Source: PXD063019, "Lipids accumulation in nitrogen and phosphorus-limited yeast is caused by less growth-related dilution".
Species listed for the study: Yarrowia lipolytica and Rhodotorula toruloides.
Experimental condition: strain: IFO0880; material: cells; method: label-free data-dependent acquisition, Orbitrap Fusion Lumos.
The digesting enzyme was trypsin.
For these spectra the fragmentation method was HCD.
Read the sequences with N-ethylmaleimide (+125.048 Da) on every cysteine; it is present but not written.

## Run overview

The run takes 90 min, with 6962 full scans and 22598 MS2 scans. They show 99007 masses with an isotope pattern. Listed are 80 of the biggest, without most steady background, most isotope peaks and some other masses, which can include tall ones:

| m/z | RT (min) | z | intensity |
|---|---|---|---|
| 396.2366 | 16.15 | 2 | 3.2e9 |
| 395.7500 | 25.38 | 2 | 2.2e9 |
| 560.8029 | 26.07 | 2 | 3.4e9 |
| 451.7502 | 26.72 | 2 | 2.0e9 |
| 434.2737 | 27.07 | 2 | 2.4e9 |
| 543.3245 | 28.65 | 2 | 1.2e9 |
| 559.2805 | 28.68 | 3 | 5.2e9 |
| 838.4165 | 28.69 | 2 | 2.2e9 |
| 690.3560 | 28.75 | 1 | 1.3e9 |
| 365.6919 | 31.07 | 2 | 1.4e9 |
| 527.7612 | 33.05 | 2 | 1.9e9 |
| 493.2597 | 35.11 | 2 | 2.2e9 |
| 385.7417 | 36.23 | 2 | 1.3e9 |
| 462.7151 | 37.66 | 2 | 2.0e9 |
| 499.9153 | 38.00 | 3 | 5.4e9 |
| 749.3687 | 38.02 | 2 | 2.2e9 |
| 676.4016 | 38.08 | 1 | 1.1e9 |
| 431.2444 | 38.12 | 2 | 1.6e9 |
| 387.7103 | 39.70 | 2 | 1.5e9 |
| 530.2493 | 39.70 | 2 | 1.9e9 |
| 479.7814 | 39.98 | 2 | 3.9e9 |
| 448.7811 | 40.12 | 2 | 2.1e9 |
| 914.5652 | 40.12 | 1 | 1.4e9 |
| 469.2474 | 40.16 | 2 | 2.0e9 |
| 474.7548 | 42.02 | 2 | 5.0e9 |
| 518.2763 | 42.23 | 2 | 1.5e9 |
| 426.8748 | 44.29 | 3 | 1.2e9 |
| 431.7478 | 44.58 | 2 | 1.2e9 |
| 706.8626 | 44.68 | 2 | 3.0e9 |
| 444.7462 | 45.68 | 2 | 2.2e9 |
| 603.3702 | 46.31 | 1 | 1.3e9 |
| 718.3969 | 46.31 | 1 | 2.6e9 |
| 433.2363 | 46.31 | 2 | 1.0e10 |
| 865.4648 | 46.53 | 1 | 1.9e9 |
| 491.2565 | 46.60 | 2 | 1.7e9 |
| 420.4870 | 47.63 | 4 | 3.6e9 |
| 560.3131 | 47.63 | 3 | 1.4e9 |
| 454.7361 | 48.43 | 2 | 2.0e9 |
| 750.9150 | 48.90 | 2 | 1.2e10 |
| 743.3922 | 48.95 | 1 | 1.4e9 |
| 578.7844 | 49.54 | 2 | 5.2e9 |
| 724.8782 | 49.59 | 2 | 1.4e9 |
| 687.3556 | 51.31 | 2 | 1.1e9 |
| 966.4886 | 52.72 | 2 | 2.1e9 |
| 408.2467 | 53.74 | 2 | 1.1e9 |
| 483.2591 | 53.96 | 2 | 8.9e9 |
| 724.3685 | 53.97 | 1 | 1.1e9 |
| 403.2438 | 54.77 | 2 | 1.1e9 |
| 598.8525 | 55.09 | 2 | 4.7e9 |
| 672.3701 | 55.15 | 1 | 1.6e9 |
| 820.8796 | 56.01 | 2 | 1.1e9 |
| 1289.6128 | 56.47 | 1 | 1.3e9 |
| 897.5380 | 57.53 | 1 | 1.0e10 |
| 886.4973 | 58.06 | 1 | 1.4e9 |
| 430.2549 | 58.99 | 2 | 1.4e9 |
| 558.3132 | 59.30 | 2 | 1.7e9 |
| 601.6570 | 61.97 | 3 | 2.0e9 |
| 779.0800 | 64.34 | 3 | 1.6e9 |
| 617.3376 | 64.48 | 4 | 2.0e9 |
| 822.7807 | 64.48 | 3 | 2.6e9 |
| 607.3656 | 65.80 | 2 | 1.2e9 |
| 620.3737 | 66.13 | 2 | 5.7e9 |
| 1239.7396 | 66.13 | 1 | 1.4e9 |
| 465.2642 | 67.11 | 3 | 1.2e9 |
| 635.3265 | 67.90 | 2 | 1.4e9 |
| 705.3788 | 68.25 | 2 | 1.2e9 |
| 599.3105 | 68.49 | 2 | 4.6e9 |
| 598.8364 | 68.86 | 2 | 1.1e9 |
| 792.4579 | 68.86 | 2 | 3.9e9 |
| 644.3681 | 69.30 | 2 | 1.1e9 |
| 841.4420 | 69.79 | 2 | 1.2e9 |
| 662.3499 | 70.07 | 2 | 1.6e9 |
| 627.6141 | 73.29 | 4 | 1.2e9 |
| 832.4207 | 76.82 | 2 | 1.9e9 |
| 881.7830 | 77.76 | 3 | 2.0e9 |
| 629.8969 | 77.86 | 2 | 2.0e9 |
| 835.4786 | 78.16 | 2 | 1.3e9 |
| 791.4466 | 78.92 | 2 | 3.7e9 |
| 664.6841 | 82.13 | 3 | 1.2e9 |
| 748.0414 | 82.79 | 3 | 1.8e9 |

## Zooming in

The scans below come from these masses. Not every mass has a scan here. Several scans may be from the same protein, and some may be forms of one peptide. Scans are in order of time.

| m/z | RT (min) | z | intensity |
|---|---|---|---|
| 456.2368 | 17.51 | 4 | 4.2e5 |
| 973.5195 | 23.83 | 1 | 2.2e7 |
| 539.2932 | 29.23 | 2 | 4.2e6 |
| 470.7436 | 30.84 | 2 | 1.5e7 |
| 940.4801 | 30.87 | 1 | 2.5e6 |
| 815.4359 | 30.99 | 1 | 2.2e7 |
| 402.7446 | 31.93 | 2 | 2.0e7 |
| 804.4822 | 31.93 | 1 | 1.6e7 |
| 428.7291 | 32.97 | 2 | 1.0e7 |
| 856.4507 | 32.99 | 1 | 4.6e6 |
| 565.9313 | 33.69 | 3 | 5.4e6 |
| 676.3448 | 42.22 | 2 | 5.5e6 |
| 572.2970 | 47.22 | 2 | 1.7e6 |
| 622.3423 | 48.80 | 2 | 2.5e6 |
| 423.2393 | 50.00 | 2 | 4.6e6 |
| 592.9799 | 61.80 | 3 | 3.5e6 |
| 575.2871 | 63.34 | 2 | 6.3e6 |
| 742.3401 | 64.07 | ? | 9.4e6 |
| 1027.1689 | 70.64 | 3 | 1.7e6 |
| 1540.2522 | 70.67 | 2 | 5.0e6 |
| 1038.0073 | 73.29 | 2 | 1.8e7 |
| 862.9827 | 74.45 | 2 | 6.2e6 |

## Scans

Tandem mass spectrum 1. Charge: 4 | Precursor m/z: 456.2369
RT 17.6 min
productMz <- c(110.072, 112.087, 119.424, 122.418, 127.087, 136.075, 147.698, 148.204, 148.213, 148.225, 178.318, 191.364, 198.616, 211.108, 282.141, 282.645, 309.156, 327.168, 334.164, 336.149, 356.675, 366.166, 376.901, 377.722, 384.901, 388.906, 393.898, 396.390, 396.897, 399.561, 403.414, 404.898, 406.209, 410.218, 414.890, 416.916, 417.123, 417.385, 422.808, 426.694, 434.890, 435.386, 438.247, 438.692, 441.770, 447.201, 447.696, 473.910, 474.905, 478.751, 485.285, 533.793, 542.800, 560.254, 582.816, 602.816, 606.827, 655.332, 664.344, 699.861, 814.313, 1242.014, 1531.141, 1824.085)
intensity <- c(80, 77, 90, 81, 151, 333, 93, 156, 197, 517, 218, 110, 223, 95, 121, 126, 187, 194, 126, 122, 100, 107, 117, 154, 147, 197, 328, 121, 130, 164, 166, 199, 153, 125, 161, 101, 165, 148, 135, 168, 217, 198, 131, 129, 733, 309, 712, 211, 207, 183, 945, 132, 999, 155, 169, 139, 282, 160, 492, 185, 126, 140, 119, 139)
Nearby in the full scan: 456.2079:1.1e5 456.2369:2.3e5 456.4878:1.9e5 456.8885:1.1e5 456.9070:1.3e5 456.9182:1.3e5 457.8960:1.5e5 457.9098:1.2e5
Best candidate: unknown

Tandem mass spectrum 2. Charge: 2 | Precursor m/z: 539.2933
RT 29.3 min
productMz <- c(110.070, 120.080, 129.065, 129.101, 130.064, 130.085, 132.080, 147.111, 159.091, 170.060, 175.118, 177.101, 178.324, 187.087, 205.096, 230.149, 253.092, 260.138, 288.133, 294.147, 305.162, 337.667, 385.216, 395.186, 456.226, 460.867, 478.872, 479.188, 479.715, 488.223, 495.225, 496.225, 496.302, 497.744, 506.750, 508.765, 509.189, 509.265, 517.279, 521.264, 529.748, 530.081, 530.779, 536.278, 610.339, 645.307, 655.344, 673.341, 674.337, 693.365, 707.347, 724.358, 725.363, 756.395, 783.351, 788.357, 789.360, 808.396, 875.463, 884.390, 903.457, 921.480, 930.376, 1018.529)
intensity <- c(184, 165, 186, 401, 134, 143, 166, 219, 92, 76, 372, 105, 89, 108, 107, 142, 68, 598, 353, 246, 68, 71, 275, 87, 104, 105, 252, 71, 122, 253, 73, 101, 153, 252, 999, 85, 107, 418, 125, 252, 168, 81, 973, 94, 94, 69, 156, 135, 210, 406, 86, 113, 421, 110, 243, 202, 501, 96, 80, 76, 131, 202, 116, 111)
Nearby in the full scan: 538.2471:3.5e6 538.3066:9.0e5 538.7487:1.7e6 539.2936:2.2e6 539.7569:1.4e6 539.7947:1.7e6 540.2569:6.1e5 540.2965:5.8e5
Best candidate: RLDAAQTFR [0.99]
Fragment annotation: Imm-F (120.080), y1 (175.118), y2-NH3 (305.162), b3 (385.216), precursor-NH3++ (530.779), b6 (655.344), y6 (693.365), b7 (756.395), y7 (808.396), a8 (875.463), b8 (903.457), y8 (921.480)

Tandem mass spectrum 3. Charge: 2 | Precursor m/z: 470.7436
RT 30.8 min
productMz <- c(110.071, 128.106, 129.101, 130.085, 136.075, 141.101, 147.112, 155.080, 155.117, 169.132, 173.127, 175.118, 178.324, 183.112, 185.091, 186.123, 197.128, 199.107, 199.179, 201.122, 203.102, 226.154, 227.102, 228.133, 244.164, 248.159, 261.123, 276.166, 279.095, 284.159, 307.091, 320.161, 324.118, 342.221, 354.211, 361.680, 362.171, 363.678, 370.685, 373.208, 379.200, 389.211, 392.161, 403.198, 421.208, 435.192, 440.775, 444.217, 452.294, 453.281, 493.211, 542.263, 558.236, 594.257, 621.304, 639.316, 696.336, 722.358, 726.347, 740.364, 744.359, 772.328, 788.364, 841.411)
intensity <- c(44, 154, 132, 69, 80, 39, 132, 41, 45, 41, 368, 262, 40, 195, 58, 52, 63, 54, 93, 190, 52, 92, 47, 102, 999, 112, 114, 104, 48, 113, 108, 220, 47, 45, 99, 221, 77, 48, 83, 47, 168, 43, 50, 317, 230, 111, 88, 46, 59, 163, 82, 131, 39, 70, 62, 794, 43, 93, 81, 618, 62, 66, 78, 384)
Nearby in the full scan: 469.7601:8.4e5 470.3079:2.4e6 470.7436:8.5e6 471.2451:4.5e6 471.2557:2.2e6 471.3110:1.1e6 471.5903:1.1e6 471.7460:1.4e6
Best candidate: VTTPYMTK [0.99]
Fragment annotation: y1-H2O (129.101), y1-NH3 (130.085), Imm-Y (136.075), y1 (147.112), a2 (173.127), b2-H2O (183.112), int. TT-H2O (185.091), int. TP (199.107), b2 (201.122), int. TT (203.102), y2 (248.159), int. PY (261.123), b3-H2O (284.159), y5++ (320.161), y6-H2O++ (361.680), y3-NH3 (362.171), y6++ (370.685), y3 (379.200), int. PYM (392.161), y7++ (421.208), int. TPYM (493.211), y4 (542.263), y5-H2O (621.304), y5 (639.316), y6-H2O (722.358), y6 (740.364), y7 (841.411)

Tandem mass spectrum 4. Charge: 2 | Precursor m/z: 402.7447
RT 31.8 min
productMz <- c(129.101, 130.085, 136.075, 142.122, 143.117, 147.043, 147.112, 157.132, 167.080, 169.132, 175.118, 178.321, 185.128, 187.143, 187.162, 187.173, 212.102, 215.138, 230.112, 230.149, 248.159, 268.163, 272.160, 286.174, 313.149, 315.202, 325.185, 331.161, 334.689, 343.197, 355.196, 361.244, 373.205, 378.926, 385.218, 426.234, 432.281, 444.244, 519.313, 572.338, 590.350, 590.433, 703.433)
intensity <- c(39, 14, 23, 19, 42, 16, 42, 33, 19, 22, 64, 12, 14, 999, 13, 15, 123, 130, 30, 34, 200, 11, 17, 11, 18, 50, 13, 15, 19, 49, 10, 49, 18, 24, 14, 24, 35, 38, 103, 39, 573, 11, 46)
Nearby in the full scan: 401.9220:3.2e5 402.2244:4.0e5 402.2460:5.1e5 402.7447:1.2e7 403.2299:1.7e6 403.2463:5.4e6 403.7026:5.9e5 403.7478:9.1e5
Best candidate: TLASAITK [0.99]
Fragment annotation: y1-H2O (129.101), y1-NH3 (130.085), y1 (147.112), int. LA-CO (157.132), int. LA (185.128), a2 (187.143), int. ASA-H2O (212.102), b2 (215.138), int. ASA (230.112), y2-H2O (230.149), y2 (248.159), b3-H2O (268.163), int. LAS (272.160), b3 (286.174), int. LASA (343.197), b4-H2O (355.196), y3 (361.244), b4 (373.205), b5-H2O (426.234), y4 (432.281), b5 (444.244), y5 (519.313), y6-H2O (572.338), y6 (590.350), y7 (703.433)

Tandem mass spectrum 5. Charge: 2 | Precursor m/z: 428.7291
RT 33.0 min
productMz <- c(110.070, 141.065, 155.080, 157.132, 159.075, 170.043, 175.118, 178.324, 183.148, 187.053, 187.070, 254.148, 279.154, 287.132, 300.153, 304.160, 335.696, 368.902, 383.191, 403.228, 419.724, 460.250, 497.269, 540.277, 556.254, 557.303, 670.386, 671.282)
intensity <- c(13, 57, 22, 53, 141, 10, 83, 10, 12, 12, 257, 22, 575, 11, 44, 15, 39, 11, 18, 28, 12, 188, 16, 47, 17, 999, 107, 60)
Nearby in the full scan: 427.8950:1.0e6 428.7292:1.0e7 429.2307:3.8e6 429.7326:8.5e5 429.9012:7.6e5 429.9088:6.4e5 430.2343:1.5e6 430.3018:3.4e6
Best candidate: GELPGVER [0.99]
Fragment annotation: int. PG (155.080), a2 (159.075), y1 (175.118), b2 (187.070), int. PGV (254.148), y5++ (279.154), y2-NH3 (287.132), b3 (300.153), y2 (304.160), y6++ (335.696), int. PGVE (383.191), y3 (403.228), precursor-H2O++ (419.724), y4 (460.250), y5-NH3 (540.277), y5 (557.303), y6 (670.386)

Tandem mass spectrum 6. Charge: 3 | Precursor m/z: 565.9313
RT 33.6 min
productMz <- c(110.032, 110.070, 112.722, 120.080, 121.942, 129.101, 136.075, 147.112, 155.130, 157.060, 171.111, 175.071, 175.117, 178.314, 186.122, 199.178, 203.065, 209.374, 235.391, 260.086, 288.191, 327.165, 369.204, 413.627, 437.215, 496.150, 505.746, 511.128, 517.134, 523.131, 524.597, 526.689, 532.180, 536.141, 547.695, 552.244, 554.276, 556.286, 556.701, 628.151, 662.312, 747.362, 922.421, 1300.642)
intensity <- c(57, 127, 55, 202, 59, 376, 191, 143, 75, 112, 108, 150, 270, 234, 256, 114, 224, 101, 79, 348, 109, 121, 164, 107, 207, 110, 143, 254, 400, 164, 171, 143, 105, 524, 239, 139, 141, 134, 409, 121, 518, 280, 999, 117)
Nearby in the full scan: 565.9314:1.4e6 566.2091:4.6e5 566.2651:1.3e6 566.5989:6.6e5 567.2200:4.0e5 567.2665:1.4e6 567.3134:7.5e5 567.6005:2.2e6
Best candidate: SDGLSEGKPTTADFDR [0.95]; SDGLSEGKPSTADFER [0.05]
Fragment annotation (first sequence): Imm-F (120.080), a2 (175.071), y1 (175.117), b2 (203.065), b3 (260.086), y3 (437.215), y4 (552.244), y10++ (554.276), y12++ (662.312), y14++ (747.362), y8 (922.421)

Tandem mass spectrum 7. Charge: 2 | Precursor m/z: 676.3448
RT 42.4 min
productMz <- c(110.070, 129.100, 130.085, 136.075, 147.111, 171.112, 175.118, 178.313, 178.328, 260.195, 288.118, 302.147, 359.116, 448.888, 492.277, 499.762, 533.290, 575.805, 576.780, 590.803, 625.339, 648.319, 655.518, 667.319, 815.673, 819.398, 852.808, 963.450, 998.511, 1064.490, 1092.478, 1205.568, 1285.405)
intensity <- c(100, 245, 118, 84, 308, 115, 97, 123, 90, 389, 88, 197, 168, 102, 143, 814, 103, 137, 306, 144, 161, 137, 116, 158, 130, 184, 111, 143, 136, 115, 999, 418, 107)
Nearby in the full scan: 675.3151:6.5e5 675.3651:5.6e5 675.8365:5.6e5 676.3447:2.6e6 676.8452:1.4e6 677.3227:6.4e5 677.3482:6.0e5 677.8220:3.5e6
Best candidate: [Gln->pyro-Glu]-QIEPPRDSGELK [0.85]
Fragment annotation: y1-H2O (129.100), y1-NH3 (130.085), y1 (147.111), y2 (260.195), y9++ (499.762), y5 (533.290), y6 (648.319), b7 (819.398), b9 (963.450), y9 (998.511), a10 (1064.490), b10 (1092.478), b11 (1205.568)

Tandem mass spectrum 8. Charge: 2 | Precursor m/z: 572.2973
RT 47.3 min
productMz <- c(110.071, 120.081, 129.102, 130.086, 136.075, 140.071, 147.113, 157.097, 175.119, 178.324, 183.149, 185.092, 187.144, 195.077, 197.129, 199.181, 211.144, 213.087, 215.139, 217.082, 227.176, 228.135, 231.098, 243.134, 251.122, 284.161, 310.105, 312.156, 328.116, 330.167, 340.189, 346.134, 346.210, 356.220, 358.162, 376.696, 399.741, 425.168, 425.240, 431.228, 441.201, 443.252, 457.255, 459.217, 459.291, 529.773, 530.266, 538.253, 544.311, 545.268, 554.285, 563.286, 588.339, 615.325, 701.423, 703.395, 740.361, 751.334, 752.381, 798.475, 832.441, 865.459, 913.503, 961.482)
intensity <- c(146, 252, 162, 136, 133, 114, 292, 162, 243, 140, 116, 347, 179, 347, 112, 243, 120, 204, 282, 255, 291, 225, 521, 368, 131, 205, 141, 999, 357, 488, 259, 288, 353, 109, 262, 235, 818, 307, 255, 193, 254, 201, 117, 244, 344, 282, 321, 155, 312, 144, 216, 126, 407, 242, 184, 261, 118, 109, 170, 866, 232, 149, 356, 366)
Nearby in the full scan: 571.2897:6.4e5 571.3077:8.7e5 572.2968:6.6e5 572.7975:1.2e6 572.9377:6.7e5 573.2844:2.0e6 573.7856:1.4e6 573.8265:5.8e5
Best candidate: ETDPLEIAQK [0.99]
Fragment annotation: y1-H2O (129.102), y1-NH3 (130.086), y1 (147.113), b2-H2O (213.087), b2 (231.098), b3-H2O (328.116), int. PLE (340.189), y3 (346.210), int. LEI (356.220), y7++ (399.741), b4-H2O (425.168), y8++ (457.255), y4 (459.291), b5-H2O (538.253), y5 (588.339), y6 (701.423), y7 (798.475), y8 (913.503)

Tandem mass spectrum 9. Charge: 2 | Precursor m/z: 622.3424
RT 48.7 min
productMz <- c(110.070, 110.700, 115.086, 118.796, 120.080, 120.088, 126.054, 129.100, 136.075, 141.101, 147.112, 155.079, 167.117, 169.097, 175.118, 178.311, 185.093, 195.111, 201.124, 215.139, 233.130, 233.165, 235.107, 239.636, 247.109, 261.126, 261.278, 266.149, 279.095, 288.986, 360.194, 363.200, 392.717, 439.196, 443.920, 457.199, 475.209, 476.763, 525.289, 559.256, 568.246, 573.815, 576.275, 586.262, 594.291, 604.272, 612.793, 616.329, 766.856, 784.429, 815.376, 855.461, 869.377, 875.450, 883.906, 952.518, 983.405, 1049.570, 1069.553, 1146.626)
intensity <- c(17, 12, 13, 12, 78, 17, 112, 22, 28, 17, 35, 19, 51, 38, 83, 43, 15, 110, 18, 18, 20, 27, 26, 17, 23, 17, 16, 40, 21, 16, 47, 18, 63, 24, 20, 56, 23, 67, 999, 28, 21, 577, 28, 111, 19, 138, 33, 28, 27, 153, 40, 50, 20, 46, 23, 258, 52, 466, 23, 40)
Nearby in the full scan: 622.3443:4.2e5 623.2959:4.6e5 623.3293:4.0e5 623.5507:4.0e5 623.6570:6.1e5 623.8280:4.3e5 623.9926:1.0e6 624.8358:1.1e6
Best candidate: PPPPAPAVAVGDR [0.99]
Fragment annotation: int. PA-CO (141.101), a2 (167.117), int. PA (169.097), y1 (175.118), b2 (195.111), int. PPA (266.149), int. PPPA (363.200), y8++ (392.717), y10++ (476.763), y11++ (525.289), y12++ (573.815), y8 (784.429), y9 (855.461), y10 (952.518), y11 (1049.570), y12 (1146.626)

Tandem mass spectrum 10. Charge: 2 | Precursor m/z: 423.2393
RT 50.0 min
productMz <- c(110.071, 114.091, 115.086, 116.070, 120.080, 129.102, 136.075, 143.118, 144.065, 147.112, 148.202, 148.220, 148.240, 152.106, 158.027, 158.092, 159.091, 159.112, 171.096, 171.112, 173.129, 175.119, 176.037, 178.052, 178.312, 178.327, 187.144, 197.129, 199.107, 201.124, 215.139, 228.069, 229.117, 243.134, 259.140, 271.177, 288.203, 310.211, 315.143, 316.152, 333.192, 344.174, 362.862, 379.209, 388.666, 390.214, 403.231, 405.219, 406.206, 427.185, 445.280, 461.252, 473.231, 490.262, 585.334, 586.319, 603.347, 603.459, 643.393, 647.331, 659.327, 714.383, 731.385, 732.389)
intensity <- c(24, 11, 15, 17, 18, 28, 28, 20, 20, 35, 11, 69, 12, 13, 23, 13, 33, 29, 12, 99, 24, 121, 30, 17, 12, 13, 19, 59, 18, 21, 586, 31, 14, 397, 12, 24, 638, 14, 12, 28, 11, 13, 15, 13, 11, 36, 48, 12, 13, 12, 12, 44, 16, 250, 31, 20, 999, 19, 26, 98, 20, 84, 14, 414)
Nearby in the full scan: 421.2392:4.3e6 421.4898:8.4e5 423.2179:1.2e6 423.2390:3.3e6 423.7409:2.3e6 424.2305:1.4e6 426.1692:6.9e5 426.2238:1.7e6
Best candidate: LELSDLR [0.98]
Fragment annotation: y1-NH3 (158.092), int. LS-CO (173.129), y1 (175.119), int. LS (201.124), a2 (215.139), int. DL (229.117), b2 (243.134), y2-NH3 (271.177), y2 (288.203), int. LSD (316.152), y3 (403.231), y4-NH3 (473.231), y4 (490.262), y5-H2O (585.334), y5-NH3 (586.319), y5 (603.347), y6-H2O (714.383), y6 (732.389)

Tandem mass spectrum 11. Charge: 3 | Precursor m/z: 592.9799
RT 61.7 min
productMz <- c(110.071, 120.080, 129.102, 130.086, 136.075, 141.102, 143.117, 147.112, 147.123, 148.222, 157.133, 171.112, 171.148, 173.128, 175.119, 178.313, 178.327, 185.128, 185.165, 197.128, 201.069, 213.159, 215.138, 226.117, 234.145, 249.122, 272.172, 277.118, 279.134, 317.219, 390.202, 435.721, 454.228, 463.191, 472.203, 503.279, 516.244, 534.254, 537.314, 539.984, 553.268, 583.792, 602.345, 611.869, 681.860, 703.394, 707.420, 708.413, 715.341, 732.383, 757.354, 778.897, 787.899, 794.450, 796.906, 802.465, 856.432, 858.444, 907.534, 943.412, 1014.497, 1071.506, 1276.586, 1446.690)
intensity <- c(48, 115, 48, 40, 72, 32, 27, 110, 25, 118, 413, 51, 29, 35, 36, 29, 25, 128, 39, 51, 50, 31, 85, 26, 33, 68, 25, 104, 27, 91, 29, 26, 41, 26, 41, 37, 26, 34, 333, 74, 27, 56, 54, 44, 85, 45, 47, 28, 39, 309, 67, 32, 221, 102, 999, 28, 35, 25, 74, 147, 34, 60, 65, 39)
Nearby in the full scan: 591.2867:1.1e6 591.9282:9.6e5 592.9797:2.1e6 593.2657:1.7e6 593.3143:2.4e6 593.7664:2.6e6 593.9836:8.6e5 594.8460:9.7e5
Best candidate: AIETYRGPWTVADGLK [0.99]
Fragment annotation: y1-H2O (129.102), y1-NH3 (130.086), Imm-Y (136.075), int. VA-CO (143.117), y1 (147.112), a2 (157.133), int. VA (171.112), b2 (185.128), y3 (317.219), b8-H2O++ (435.721), y5 (503.279), y6 (602.345), y12++ (681.860), y7 (703.394), y13++ (732.383), y14-H2O++ (787.899), y14++ (796.906)

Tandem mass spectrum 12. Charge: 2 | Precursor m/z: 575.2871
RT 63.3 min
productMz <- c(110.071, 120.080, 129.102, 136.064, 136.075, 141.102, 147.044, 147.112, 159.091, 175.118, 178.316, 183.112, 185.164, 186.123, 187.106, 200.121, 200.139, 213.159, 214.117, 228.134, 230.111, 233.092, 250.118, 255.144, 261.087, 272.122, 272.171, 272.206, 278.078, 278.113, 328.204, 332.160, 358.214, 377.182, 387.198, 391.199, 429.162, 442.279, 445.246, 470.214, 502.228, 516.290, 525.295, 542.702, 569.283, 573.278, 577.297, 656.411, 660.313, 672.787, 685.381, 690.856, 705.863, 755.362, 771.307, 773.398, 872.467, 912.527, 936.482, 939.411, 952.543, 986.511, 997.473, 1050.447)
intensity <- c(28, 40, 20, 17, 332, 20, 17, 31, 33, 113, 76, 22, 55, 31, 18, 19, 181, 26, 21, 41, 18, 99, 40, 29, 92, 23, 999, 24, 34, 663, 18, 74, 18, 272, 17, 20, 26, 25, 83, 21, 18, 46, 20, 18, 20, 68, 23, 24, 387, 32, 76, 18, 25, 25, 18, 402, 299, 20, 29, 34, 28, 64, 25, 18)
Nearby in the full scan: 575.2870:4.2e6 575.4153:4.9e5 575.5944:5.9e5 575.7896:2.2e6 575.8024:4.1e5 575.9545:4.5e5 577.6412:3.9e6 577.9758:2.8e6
Best candidate: YNVLSWDPR [0.99]
Fragment annotation: Imm-Y (136.075), Imm-W (159.091), y1 (175.118), int. VL-CO (185.164), int. NV-CO (186.123), int. VL (213.159), int. NV (214.117), a2 (250.118), y2-NH3 (255.144), b2-NH3 (261.087), y2 (272.171), b2 (278.113), b3 (377.182), y3 (387.198), int. LSWD (502.228), y4 (573.278), b5 (577.297), y5 (660.313), y6 (773.398), y7 (872.467), y8 (986.511)

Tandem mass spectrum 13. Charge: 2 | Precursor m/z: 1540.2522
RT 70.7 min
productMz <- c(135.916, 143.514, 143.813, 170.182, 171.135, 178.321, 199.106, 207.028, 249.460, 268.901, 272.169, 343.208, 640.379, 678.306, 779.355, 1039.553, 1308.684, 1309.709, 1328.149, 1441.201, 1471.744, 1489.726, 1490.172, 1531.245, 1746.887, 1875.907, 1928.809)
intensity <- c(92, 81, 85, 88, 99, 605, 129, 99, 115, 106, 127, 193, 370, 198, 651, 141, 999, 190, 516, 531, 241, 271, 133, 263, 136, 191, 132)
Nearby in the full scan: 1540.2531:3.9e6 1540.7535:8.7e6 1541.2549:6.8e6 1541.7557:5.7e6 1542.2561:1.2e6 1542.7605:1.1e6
Best candidate: TPPEPAADPLTNEQFYPTAAEQAPTVAPR [0.90]
Fragment annotation: b2 (199.106), y2 (272.169), y3 (343.208), y6 (640.379), b8 (779.355), y10 (1039.553), y13 (1308.684), y25++ (1328.149), y27++ (1441.201), y14 (1471.744), y28++ (1489.726), precursor-H2O++ (1531.245), y16 (1746.887), y17 (1875.907)

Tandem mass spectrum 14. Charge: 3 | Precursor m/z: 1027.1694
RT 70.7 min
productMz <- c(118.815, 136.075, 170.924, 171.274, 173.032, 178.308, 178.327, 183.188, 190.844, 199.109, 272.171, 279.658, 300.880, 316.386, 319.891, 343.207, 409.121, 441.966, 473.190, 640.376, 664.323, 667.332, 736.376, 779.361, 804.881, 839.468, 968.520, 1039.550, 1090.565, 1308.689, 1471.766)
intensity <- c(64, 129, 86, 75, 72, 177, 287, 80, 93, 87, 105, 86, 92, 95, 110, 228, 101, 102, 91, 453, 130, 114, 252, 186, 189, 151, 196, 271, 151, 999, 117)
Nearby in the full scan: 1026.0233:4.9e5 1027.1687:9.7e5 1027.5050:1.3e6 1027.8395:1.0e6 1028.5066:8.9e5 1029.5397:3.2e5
The same neutral mass as scan 13, in a different charge state and at about the same time. Recurring here: scan 13's b2, b8, y2, y3, y6, y10, y13 and y14.
Best candidate: TPPEPAADPLTNEQFYPTAAEQAPTVAPR [0.90]
Fragment annotation: Imm-Y (136.075), b2 (199.109), y2 (272.171), y3 (343.207), y6 (640.376), b7 (664.323), y14++ (736.376), b8 (779.361), y8 (839.468), y9 (968.520), y10 (1039.550), y13 (1308.689), y14 (1471.766)

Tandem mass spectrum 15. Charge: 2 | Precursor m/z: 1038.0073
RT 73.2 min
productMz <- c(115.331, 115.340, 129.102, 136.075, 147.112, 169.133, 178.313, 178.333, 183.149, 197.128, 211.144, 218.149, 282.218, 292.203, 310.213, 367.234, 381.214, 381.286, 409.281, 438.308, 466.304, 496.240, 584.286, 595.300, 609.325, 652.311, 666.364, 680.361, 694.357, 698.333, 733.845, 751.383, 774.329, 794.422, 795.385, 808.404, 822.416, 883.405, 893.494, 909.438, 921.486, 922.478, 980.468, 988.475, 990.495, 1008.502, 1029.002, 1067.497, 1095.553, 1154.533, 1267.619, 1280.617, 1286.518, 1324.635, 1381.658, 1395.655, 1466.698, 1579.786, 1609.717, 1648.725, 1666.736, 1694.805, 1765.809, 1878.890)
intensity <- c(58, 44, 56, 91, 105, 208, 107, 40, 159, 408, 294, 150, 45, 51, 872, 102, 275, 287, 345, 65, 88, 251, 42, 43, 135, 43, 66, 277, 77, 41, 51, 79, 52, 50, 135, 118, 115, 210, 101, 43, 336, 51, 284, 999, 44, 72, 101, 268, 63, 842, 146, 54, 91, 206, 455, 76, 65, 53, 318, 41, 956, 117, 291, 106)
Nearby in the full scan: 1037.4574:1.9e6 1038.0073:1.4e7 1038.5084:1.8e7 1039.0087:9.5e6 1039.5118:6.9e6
Best candidate: VPLVGCGGISSGQDALDYAK [0.99]
Fragment annotation: y1-H2O (129.102), Imm-Y (136.075), y1 (147.112), a2 (169.133), int. PL-CO (183.149), b2 (197.128), int. PL (211.144), y2 (218.149), a3 (282.218), b3-H2O (292.203), b3 (310.213), int. PLVG (367.234), y3 (381.214), a4 (381.286), b4 (409.281), a5 (438.308), b5 (466.304), y4 (496.240), y5 (609.325), int. PLVGCG (652.311), a6 (666.364), y6 (680.361), b6 (694.357), b7 (751.383), y7 (795.385), b8 (808.404), y17++ (883.405), a9 (893.494), b9 (921.486), y9 (980.468), y19++ (988.475), precursor-H2O++ (1029.002), y10 (1067.497), b11 (1095.553), y11 (1154.533), y12 (1267.619), b13 (1280.617), y13 (1324.635), y14 (1381.658), b14 (1395.655), b15 (1466.698), b16 (1579.786), y15 (1609.717), y16-H2O (1648.725), y16 (1666.736), b17 (1694.805), y17 (1765.809), y18 (1878.890)

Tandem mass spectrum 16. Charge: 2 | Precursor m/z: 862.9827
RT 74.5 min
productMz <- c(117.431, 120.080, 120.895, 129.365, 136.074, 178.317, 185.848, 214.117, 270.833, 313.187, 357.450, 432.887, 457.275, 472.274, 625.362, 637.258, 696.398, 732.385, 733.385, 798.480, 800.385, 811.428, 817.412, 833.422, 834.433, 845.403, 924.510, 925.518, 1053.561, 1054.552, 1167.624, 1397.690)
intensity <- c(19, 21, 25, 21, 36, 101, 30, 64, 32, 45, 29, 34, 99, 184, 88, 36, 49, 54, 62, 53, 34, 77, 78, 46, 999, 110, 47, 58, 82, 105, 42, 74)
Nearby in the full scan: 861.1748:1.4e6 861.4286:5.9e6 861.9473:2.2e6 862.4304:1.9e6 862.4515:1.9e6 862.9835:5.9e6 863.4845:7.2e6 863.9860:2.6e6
Best candidate: ALQISM[Oxidation]NAPVLVPLDK [0.60]
Fragment annotation: b3 (313.187), y4 (472.274), b8 (845.403)
Likely also present: VNLDDLELDAPAPAAAK, 2+, precursor 861.95. Ions: b2 (214.117), y5 (457.275), y7 (625.362), y9 (811.428), y10 (924.510), y11 (1053.561)

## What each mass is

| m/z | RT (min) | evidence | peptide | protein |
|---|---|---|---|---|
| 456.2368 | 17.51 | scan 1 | unknown | - |
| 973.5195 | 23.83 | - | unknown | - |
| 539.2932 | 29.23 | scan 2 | RLDAAQTFR | Altered inheritance of mitochondria protein 41 (A0A0K3CK96) |
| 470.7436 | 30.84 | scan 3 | VTTPYMTK | RNA polymerase, subunit omega/K/RPB6 (A0A2T0AH67) |
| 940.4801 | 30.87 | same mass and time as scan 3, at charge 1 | VTTPYMTK | RNA polymerase, subunit omega/K/RPB6 (A0A2T0AH67) |
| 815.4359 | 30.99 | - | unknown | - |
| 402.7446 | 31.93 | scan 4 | TLASAITK | Altered inheritance of mitochondria protein 41 (A0A0K3CK96) |
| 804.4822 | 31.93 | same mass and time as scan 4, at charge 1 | TLASAITK | Altered inheritance of mitochondria protein 41 (A0A0K3CK96) |
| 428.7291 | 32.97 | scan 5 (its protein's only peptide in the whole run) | GELPGVER | RHTO0S19e00980g1_1 (A0A061BH03) (rests on one peptide) |
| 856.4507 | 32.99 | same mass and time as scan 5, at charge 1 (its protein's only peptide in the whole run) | GELPGVER | RHTO0S19e00980g1_1 (A0A061BH03) (rests on one peptide) |
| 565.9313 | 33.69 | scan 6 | SDGLSEGKPTTADFDR | Dihydroorotate dehydrogenase (quinone), mitochondrial (A0A0K3C4I5) |
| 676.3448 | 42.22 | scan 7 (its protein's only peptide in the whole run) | [Gln->pyro-Glu]-QIEPPRDSGELK | Protein PET100 (A0A2T0A839) (rests on one peptide) |
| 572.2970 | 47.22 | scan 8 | ETDPLEIAQK | RNA polymerase, subunit omega/K/RPB6 (A0A2T0AH67) |
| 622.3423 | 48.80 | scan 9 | PPPPAPAVAVGDR | Dihydroorotate dehydrogenase (quinone), mitochondrial (A0A0K3C4I5) |
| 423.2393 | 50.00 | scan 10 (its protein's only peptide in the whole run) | LELSDLR | GDP-fucose protein O-fucosyltransferase family protein (A0A2S9ZXW1) (rests on one peptide) |
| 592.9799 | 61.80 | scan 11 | AIETYRGPWTVADGLK | FGENESH: predicted gene_3.453 protein (A0A0K3CG16) |
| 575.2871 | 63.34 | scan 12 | YNVLSWDPR | FGENESH: predicted gene_3.453 protein (A0A0K3CG16) |
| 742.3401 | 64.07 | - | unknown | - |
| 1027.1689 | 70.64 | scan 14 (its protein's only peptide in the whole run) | TPPEPAADPLTNEQFYPTAAEQAPTVAPR | Uncharacterized protein (A0A2T0A763) (rests on one peptide) |
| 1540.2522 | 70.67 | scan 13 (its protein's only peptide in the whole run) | TPPEPAADPLTNEQFYPTAAEQAPTVAPR | Uncharacterized protein (A0A2T0A763) (rests on one peptide) |
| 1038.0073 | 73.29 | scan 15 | VPLVGCGGISSGQDALDYAK | Dihydroorotate dehydrogenase (quinone), mitochondrial (A0A0K3C4I5) |
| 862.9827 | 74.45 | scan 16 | ALQISM[Oxidation]NAPVLVPLDK (uncertain) | RNA polymerase, subunit omega/K/RPB6 (A0A2T0AH67), if the peptide is right |

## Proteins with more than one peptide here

- Scans 2 and 4: 2 peptides of Altered inheritance of mitochondria protein 41 (FGENESH: predicted gene_6.434, A0A0K3CK96). These scans cover residues 73-89 of its 176 residues.
- Scans 3 and 8: 2 peptides of RNA polymerase, subunit omega/K/RPB6 (AAT19DRAFT_8421, A0A2T0AH67). These scans cover residues 106-113 and 140-149 of its 180 residues. Scan 16 may belong here too.
- Scans 6, 9 and 15: 3 peptides of Dihydroorotate dehydrogenase (quinone), mitochondrial (FGENESH: predicted gene_1.395, A0A0K3C4I5). These scans cover residues 462-481 and 532-560 of its 709 residues.
- Scans 11 and 12: 2 peptides of FGENESH: predicted gene_3.453 protein (FGENESH: predicted gene_3.453, A0A0K3CG16). These scans cover residues 143-151 and 490-505 of its 626 residues.